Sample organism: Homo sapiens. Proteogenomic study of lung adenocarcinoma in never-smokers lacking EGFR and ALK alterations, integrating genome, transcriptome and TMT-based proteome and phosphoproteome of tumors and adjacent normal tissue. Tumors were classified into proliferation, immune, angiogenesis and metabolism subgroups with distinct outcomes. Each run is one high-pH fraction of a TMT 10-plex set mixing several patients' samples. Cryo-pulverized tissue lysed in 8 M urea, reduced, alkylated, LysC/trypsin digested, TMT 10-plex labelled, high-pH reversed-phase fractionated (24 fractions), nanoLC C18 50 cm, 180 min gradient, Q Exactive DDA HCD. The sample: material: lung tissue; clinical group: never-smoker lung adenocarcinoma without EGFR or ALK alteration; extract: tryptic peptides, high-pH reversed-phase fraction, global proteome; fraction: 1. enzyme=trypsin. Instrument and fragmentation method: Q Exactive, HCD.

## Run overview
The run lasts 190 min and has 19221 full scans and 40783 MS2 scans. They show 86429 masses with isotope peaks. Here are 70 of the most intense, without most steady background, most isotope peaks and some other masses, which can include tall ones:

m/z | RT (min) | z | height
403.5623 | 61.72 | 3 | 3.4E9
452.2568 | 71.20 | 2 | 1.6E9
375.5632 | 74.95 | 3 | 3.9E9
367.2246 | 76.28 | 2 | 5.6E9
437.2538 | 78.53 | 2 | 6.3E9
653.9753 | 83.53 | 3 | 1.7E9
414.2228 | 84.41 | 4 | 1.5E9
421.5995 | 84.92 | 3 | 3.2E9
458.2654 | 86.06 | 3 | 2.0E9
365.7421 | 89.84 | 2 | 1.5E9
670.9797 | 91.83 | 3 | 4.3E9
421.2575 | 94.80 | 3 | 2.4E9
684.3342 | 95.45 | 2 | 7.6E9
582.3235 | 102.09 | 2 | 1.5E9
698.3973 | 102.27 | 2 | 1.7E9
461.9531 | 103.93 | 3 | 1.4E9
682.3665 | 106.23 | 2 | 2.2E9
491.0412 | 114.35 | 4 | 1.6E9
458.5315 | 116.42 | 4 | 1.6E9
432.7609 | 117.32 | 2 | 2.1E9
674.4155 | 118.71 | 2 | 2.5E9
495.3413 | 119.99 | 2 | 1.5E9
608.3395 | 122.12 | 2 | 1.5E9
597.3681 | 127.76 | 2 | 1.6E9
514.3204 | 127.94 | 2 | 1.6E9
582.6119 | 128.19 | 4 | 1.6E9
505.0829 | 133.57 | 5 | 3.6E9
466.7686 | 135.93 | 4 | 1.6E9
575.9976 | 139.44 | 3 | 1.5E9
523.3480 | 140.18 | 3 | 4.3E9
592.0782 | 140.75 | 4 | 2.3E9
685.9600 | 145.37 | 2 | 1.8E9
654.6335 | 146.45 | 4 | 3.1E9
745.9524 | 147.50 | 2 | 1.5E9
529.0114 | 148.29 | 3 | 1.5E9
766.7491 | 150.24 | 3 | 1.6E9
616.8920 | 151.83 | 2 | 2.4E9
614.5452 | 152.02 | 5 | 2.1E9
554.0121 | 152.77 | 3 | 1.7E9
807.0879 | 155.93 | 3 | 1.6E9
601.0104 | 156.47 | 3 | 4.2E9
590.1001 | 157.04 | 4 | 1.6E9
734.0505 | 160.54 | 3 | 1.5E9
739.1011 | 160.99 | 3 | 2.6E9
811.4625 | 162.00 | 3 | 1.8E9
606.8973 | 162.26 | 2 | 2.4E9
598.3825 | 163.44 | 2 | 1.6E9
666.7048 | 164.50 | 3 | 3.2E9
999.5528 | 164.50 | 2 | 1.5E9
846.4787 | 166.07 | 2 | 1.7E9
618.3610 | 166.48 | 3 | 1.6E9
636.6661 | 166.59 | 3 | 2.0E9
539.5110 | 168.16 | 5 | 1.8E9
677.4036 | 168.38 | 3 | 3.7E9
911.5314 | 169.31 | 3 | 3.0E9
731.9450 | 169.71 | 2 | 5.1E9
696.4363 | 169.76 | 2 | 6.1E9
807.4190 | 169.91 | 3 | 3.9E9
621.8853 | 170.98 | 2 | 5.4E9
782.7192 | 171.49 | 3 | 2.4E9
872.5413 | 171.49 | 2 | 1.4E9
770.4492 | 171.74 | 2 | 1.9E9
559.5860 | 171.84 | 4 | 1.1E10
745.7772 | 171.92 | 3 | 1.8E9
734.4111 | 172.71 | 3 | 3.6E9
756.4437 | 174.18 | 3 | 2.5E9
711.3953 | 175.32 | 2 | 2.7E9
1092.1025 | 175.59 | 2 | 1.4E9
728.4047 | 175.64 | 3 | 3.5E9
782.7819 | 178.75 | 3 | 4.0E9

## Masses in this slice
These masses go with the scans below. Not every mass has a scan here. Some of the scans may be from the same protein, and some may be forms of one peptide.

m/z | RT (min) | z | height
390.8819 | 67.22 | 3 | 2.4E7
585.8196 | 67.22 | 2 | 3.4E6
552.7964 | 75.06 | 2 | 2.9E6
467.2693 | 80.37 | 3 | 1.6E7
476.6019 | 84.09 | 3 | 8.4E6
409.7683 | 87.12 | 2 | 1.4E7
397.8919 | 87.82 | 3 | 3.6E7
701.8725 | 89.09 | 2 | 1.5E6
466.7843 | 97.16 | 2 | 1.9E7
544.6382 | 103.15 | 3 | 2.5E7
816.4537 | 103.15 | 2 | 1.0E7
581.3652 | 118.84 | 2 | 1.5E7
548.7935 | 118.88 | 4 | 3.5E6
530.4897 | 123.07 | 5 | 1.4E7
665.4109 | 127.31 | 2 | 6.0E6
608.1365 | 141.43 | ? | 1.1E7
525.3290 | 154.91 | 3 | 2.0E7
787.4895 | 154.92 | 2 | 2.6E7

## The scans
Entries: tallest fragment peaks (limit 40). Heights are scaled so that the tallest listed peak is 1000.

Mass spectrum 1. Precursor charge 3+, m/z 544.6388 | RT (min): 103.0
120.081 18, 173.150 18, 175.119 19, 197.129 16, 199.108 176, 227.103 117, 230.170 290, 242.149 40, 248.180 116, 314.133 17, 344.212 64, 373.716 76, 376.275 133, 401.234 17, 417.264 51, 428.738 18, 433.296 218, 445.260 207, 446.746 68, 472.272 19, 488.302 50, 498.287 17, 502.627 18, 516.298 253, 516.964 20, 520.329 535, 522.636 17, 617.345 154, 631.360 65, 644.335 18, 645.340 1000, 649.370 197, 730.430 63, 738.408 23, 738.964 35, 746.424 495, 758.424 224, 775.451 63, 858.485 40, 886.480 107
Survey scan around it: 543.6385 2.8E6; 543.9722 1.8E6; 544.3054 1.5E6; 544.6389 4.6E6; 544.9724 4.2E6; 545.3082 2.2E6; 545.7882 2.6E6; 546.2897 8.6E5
Assigned peaks: 199.108 internal PE-CO, 227.103 internal PE, 230.170 tag ion, 242.149 internal LQ, 314.133 internal PES, 344.212 b1, 373.716 y5²⁺, 376.275 y1, 417.264 a2, 428.738 y6-H2O²⁺, 433.296 y2, 445.260 b2, 488.302 a3, 498.287 b3-H2O, 516.298 b3, 520.329 y3, 617.345 a4, 631.360 y4-H2O, 645.340 b4, 649.370 y4, 730.430 a5, 746.424 y5, 758.424 b5, 858.485 a6, 886.480 b6
Peptide: [TMT6plex]-NTAELQPESGK[TMT6plex] (prob. 99%)
Source protein: Protein phosphatase 1G (PPM1G, O15355)

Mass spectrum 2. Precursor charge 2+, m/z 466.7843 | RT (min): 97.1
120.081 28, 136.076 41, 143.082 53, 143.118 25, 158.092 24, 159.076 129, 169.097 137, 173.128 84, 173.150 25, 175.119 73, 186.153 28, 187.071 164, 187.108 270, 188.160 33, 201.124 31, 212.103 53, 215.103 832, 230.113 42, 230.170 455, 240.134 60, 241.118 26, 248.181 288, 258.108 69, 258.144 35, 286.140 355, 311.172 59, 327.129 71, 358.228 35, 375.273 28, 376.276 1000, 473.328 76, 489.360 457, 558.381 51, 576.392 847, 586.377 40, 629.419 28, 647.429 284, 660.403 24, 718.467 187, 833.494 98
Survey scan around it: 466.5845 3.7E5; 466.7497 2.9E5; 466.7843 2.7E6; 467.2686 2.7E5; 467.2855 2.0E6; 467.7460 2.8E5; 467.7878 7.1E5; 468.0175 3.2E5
Assigned peaks: 143.082 internal AA, 159.076 internal AS, 173.128 internal SL-CO, 187.071 internal DA, 187.108 a2, 201.124 internal SL, 212.103 internal AAS-H2O, 215.103 b2, 230.113 internal AAS, 230.170 tag ion, 258.108 internal DAA, 258.144 a3, 286.140 b3, 376.276 y1, 489.360 y2, 558.381 y3-H2O, 576.392 y3, 629.419 y4-H2O, 647.429 y4, 718.467 y5, 833.494 y6
Peptide: VDAASLK[TMT6plex] (prob. 99%)
Source protein: Decorin (DCN, P07585)

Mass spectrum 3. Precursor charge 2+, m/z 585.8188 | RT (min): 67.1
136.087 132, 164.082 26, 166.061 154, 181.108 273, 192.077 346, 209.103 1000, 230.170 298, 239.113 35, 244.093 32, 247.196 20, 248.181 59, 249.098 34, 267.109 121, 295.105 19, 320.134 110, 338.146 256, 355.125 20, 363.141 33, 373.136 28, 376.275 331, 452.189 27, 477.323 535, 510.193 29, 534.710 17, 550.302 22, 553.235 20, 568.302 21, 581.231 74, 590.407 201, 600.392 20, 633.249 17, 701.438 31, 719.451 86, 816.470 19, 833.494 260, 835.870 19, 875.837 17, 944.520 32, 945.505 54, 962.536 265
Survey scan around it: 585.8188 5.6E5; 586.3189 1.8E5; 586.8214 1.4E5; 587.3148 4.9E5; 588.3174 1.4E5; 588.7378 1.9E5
Assigned peaks: 181.108 a2, 209.103 b2, 230.170 tag ion, 239.113 internal HE-CO, 244.093 internal EN, 249.098 internal HE-H2O, 267.109 internal HE, 320.134 b3-H2O, 338.146 b3, 355.125 internal ENE-H2O, 373.136 internal ENE, 376.275 y1, 452.189 b4, 477.323 y2, 510.193 internal HENE, 550.302 y7²⁺, 553.235 a5, 581.231 b5, 590.407 y3, 701.438 y4-H2O, 719.451 y4, 816.470 y5-NH3, 833.494 y5, 944.520 y6-H2O, 945.505 y6-NH3, 962.536 y6
Peptide: AHENEITK[TMT6plex] (prob. 99%)
Source protein: Decorin (DCN, P07585)

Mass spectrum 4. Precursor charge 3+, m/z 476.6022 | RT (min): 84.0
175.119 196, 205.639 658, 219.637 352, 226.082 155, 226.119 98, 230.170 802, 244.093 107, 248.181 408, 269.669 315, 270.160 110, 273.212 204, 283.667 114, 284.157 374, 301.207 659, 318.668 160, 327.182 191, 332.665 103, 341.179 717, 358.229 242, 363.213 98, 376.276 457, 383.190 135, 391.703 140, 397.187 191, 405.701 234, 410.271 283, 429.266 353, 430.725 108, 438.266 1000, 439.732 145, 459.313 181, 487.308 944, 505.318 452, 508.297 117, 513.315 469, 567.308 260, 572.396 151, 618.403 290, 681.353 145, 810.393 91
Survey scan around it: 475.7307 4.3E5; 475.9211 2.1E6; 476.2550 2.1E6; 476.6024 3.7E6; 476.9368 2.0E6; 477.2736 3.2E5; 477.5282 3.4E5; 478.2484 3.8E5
Assigned peaks: 219.637 b2²⁺, 226.082 internal EN-H2O, 230.170 tag ion, 244.093 internal EN, 273.212 a1, 284.157 b3²⁺, 301.207 b1, 332.665 b4-NH3²⁺, 341.179 b4²⁺, 376.276 y1, 397.187 b5-NH3²⁺, 405.701 b5²⁺, 410.271 a2, 438.266 b2, 487.308 y2-H2O, 505.318 y2, 567.308 b3, 618.403 y3, 681.353 b4, 810.393 b5
Peptide: [TMT6plex]-AHENEIT[Formyl]K[TMT6plex] (prob. 90%)
Source protein: Decorin (DCN, P07585)

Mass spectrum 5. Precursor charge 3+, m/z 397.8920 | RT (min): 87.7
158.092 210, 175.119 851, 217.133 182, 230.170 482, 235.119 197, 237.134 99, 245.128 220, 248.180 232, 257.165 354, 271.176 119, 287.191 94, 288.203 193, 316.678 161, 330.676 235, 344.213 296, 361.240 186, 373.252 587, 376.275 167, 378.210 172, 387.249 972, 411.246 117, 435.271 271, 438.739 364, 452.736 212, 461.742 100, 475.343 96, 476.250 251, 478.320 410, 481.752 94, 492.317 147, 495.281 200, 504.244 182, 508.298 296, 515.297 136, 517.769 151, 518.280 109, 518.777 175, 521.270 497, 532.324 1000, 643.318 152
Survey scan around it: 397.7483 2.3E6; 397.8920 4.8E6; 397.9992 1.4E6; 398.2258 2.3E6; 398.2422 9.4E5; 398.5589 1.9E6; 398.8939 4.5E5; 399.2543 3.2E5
Assigned peaks: 158.092 y1-NH3, 175.119 y1, 230.170 tag ion, 271.176 y2-NH3, 287.191 b1, 288.203 y2, 330.676 b4²⁺, 344.213 b2, 435.271 y3, 452.736 b6²⁺, 476.250 a3, 504.244 b3, 515.297 y4-NH3, 532.324 y4, 643.318 b4-NH3
Peptide: [TMT6plex]-GGC[Carbamidomethyl]RPFLR (prob. 99%)
Source protein: Tensin-1 (TNS1, Q9HBL0)

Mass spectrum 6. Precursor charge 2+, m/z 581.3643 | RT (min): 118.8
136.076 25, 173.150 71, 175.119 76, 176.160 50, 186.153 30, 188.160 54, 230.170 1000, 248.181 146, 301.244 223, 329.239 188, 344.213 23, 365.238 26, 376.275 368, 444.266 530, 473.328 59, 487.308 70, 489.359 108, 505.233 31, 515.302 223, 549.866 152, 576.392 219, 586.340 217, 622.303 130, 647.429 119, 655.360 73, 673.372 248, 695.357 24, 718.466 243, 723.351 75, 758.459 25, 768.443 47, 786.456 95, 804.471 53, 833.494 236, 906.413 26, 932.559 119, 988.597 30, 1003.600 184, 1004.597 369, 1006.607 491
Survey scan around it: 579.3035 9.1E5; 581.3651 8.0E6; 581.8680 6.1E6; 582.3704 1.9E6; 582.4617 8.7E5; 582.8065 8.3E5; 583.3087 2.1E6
Against scan 2, this peptide measures about 229.16 Da heavier. Shared peaks include that scan's y1, y2, y3, y4, y5 and y6. Shifted by that mass: scan 2's b2 to 444.266, b3 to 515.302.
Assigned peaks: 230.170 tag ion, 301.244 a1, 329.239 b1, 376.275 y1, 444.266 b2, 487.308 a3, 489.359 y2, 515.302 b3, 576.392 y3, 586.340 b4, 647.429 y4, 655.360 b5-H2O, 673.372 b5, 718.466 y5, 758.459 a6, 768.443 b6-H2O, 786.456 b6, 833.494 y6
Peptide: [TMT6plex]-VDAASLK[TMT6plex] (prob. 99%)
Source protein: Decorin (DCN, P07585)

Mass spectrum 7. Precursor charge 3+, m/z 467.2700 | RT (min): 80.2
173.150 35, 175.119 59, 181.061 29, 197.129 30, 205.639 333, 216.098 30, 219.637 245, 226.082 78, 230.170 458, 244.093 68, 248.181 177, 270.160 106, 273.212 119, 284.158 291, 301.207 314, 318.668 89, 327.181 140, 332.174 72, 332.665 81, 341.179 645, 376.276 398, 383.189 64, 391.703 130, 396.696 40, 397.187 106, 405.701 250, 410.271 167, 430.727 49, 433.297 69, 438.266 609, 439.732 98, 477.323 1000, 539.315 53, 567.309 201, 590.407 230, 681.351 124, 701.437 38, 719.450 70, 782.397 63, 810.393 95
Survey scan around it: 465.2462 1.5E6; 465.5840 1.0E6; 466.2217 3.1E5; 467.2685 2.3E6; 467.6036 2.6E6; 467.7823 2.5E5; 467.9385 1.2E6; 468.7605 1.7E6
Against scan 3, the neutral mass is about 229.17 Da heavier. The peaks in common include that scan's y1, y2, y3 and y4. Moved by the same mass: scan 3's b2 to 438.266, b3 to 567.309, b4 to 681.351, b5 to 810.393.
Assigned peaks: 216.098 internal EN-CO, 219.637 b2²⁺, 226.082 internal EN-H2O, 230.170 tag ion, 244.093 internal EN, 273.212 a1, 284.158 b3²⁺, 301.207 b1, 332.174 b4-H2O²⁺, 332.665 b4-NH3²⁺, 341.179 b4²⁺, 376.276 y1, 396.696 b5-H2O²⁺, 397.187 b5-NH3²⁺, 405.701 b5²⁺, 410.271 a2, 438.266 b2, 477.323 y2, 539.315 a3, 567.309 b3, 590.407 y3, 681.351 b4, 701.437 y4-H2O, 719.450 y4, 782.397 a5, 810.393 b5
Peptide: [TMT6plex]-AHENEITK[TMT6plex] (prob. 99%)
Source protein: Decorin (DCN, P07585)

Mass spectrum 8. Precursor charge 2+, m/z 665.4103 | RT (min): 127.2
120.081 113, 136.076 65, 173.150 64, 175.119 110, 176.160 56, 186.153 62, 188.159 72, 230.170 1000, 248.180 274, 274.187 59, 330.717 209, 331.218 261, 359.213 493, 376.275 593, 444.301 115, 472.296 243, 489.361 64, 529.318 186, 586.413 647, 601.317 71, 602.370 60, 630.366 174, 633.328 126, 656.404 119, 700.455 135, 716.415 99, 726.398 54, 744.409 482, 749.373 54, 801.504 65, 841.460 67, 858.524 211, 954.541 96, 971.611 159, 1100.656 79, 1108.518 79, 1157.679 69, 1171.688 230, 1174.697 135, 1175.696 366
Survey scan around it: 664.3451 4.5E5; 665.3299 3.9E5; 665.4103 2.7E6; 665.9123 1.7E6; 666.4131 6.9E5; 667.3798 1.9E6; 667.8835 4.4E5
Assigned peaks: 230.170 tag ion, 331.218 a1, 359.213 b1, 376.275 y1, 444.301 a2, 472.296 b2, 489.361 y2, 529.318 b3, 586.413 y3, 602.370 a4, 630.366 b4, 656.404 p-H2O²⁺, 700.455 y4, 716.415 a5, 726.398 b5-H2O, 744.409 b5, 801.504 y5, 841.460 b6, 858.524 y6, 954.541 b7, 971.611 y7
Peptide: [TMT6plex]-ELGTNPLK[TMT6plex] (prob. 99%)
Source protein: Decorin (DCN, P07585)

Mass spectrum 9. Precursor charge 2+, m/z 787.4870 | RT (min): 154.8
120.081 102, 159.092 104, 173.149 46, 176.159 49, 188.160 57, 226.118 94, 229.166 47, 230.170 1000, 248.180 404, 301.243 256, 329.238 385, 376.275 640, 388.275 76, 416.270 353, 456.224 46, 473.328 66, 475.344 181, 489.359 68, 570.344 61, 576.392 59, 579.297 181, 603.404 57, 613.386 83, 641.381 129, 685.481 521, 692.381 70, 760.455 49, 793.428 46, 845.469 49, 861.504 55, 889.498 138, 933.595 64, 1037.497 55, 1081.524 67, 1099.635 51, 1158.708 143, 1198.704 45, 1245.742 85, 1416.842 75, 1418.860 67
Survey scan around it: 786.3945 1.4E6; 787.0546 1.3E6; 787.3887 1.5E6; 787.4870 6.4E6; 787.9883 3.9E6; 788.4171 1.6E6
Assigned peaks: 120.081 immonium F, 226.118 internal PGA, 230.170 tag ion, 301.243 a1, 329.238 b1, 376.275 y1, 388.275 a2, 416.270 b2, 475.344 y2, 570.344 b4, 613.386 a5, 641.381 b5, 685.481 y4, 861.504 a7, 889.498 b7, 933.595 y6, 1099.635 b9, 1158.708 y9, 1198.704 b10, 1245.742 y10
Peptide: [TMT6plex]-VSPGAFTPLVK[TMT6plex] (prob. 99%)
Source protein: Decorin (DCN, P07585)

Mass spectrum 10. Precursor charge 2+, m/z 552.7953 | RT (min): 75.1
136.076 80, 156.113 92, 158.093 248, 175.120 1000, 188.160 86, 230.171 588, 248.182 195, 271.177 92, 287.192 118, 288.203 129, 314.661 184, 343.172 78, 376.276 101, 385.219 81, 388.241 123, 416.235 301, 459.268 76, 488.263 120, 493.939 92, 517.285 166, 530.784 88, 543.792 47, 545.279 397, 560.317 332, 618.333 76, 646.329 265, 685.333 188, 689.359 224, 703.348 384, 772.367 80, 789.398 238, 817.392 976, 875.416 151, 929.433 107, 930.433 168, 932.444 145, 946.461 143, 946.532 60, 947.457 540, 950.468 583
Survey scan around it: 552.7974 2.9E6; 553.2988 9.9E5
Assigned peaks: 158.093 y1-NH3, 175.120 y1, 230.171 tag ion, 271.177 y2-NH3, 287.192 b1, 288.203 y2, 385.219 y3-NH3, 388.241 a2, 416.235 b2, 459.268 y4, 517.285 a3, 543.792 p-H2O²⁺, 545.279 b3, 560.317 y5, 618.333 a4, 646.329 b4, 685.333 b5-H2O, 689.359 y6, 703.348 b5, 789.398 a6, 817.392 b6
Peptide: [TMT6plex]-GEETGNIR (prob. 99%)
Source protein: Phosphatidylinositol 3,4,5-trisphosphate 5-phosphatase 2 (INPPL1, O15357)

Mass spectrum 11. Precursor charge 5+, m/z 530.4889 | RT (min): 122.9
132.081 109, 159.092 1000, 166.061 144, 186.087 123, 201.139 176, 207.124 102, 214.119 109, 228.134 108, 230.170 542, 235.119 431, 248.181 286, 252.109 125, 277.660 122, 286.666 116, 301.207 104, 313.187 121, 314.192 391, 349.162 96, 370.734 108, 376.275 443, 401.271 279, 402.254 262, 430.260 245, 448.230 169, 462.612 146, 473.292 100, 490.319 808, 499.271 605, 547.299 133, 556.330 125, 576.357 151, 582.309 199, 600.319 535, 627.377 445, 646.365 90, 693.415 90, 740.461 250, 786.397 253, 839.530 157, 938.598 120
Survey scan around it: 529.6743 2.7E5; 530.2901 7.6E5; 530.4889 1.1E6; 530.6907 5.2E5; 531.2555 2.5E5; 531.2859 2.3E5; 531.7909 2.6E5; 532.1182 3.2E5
Assigned peaks: 159.092 immonium W, 186.087 internal NA, 207.124 internal PH-CO, 214.119 internal NV, 228.134 internal LN, 230.170 tag ion, 235.119 internal PH, 252.109 internal HN, 301.207 b1, 313.187 internal NVV, 314.192 y3²⁺, 349.162 internal PHN, 370.734 y4²⁺, 376.275 y1, 430.260 y9³⁺, 448.230 internal PHNV, 462.612 y10³⁺, 473.292 y2-NH3, 490.319 y2, 499.271 b3-CH4SO, 547.299 internal PHNVV, 576.357 y8²⁺, 600.319 b4-CH4SO, 627.377 y3, 646.365 internal PHNVVV, 693.415 y10²⁺, 740.461 y4, 786.397 b5-CH4SO, 839.530 y5, 938.598 y6
Peptide: [TMT6plex]-AM[Oxidation]DTWLNADPHNVVVLHNK[TMT6plex] (prob. 90%)
Source protein: Tensin-1 (TNS1, Q9HBL0)

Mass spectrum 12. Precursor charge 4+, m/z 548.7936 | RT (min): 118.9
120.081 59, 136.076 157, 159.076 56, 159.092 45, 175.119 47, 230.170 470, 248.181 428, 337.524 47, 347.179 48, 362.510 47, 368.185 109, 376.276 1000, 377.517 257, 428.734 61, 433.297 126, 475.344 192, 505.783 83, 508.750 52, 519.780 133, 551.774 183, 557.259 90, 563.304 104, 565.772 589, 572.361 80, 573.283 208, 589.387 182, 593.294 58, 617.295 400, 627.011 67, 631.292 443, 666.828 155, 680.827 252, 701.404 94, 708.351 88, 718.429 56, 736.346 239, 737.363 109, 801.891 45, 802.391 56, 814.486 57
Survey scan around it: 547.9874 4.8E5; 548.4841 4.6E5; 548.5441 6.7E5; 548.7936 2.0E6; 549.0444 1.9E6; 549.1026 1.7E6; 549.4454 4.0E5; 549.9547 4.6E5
Assigned peaks: 120.081 immonium F, 230.170 tag ion, 376.276 y1, 377.517 b7³⁺, 428.734 b5²⁺, 475.344 y2, 508.750 b6²⁺, 557.259 b7-NH3²⁺, 563.304 b3, 565.772 b7²⁺, 572.361 y3-NH3, 589.387 y3, 631.292 b8²⁺, 680.827 b9²⁺, 718.429 y4, 737.363 b10²⁺, 801.891 b11²⁺, 802.391 b11²⁺ isotope, 814.486 y5-NH3
Peptide: [TMT6plex]-AFDRHC[Carbamidomethyl]NMVLENVK[TMT6plex] at M+1 (prob. 99%)
Source protein: Small nuclear ribonucleoprotein Sm D2 (SNRPD2, P62316)

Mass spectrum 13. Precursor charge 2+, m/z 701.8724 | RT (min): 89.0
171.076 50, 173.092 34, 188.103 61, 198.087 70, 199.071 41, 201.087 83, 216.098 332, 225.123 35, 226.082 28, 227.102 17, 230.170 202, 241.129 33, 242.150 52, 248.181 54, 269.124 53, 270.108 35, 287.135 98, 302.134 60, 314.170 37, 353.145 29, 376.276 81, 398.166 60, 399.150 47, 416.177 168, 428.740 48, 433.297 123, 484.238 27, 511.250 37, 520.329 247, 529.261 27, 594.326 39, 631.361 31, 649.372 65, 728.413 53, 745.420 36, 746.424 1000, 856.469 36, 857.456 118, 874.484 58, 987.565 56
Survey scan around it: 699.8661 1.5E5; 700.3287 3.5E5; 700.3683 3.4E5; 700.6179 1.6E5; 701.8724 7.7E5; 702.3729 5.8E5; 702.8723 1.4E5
Against scan 1, the neutral mass is about 229.16 Da lighter. The peaks in common include scan 1's y1, y2, y3, y4 and y5. Shifted by that mass: scan 1's b2 to 216.098, b3 to 287.135, b4 to 416.177, b5 to 529.261.
Assigned peaks: 173.092 internal TA, 188.103 a2, 198.087 b2-H2O, 199.071 b2-NH3, 201.087 internal AE, 216.098 b2, 227.102 internal PE, 230.170 tag ion, 242.150 internal LQ, 269.124 b3-H2O, 270.108 b3-NH3, 287.135 b3, 302.134 internal TAE, 314.170 internal AEL, 376.276 y1, 398.166 b4-H2O, 399.150 b4-NH3, 416.177 b4, 428.740 y6-H2O²⁺, 433.297 y2, 511.250 b5-H2O, 520.329 y3, 529.261 b5, 594.326 y9²⁺, 631.361 y4-H2O, 649.372 y4, 728.413 y5-H2O, 746.424 y5, 856.469 y6-H2O, 857.456 y6-NH3, 874.484 y6, 987.565 y7
Peptide: NTAELQPESGK[TMT6plex] (prob. 99%)
Source protein: Protein phosphatase 1G (PPM1G, O15355)

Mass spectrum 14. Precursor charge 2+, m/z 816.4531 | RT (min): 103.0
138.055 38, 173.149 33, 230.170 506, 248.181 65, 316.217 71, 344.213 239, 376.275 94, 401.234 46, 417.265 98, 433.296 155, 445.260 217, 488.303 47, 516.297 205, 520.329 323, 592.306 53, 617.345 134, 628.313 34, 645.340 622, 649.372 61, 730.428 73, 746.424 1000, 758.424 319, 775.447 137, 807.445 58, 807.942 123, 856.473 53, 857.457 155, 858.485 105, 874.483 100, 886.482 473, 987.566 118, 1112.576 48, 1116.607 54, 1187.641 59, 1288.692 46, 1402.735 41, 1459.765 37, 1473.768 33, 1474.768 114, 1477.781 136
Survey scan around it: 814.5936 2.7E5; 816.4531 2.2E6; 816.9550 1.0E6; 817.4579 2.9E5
Same neutral mass as scan 1, at another charge and at about the same time. The peaks in common include that scan's b4, b5, b6, y1, y2, y3, y4 and y5.
Assigned peaks: 230.170 tag ion, 316.217 a1, 344.213 b1, 376.275 y1, 417.265 a2, 433.296 y2, 445.260 b2, 488.303 a3, 516.297 b3, 520.329 y3, 617.345 a4, 628.313 b4-NH3, 645.340 b4, 649.372 y4, 730.428 a5, 746.424 y5, 758.424 b5, 807.445 p-H2O²⁺, 807.942 p-NH3²⁺, 856.473 y6-H2O, 857.457 y6-NH3, 858.485 a6, 874.483 y6, 886.482 b6, 987.566 y7, 1112.576 b8, 1116.607 y8, 1187.641 y9, 1288.692 y10
Peptide: [TMT6plex]-NTAELQPESGK[TMT6plex] (prob. 99%)
Source protein: Protein phosphatase 1G (PPM1G, O15355)

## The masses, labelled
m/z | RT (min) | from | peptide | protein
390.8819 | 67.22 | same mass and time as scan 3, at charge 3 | AHENEITK[TMT6plex] | DCN
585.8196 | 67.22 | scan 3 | AHENEITK[TMT6plex] | DCN
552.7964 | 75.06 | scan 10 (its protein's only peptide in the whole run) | [TMT6plex]-GEETGNIR | INPPL1 (rests on one peptide)
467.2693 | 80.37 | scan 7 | [TMT6plex]-AHENEITK[TMT6plex] | DCN
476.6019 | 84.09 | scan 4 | [TMT6plex]-AHENEIT[Formyl]K[TMT6plex] | DCN
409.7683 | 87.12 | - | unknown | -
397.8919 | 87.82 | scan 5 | [TMT6plex]-GGC[Carbamidomethyl]RPFLR | TNS1
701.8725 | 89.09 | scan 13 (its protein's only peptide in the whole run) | NTAELQPESGK[TMT6plex] | PPM1G (rests on one peptide)
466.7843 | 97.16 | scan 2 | VDAASLK[TMT6plex] | DCN
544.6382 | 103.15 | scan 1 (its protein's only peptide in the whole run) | [TMT6plex]-NTAELQPESGK[TMT6plex] | PPM1G (rests on one peptide)
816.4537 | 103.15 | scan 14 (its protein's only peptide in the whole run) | [TMT6plex]-NTAELQPESGK[TMT6plex] | PPM1G (rests on one peptide)
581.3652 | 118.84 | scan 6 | [TMT6plex]-VDAASLK[TMT6plex] | DCN
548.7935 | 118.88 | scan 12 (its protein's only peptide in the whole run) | [TMT6plex]-AFDRHC[Carbamidomethyl]NMVLENVK[TMT6plex] at M+1 | SNRPD2 (rests on one peptide)
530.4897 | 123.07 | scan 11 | [TMT6plex]-AM[Oxidation]DTWLNADPHNVVVLHNK[TMT6plex] | TNS1
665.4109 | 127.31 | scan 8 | [TMT6plex]-ELGTNPLK[TMT6plex] | DCN
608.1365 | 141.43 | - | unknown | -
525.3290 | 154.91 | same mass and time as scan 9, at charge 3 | [TMT6plex]-VSPGAFTPLVK[TMT6plex] | DCN
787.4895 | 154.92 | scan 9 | [TMT6plex]-VSPGAFTPLVK[TMT6plex] | DCN

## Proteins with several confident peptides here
- Scans 2, 3, 4, 6, 7, 8 and 9: 4 peptides of Decorin (DCN, P07585). These scans cover residues 120-130, 157-164, 180-187 and 236-242 of its 359 residues.
- Scans 5 and 11: 2 peptides of Tensin-1 (TNS1, Q9HBL0). These scans cover residues 221-239 and 326-333 of its 1839 residues.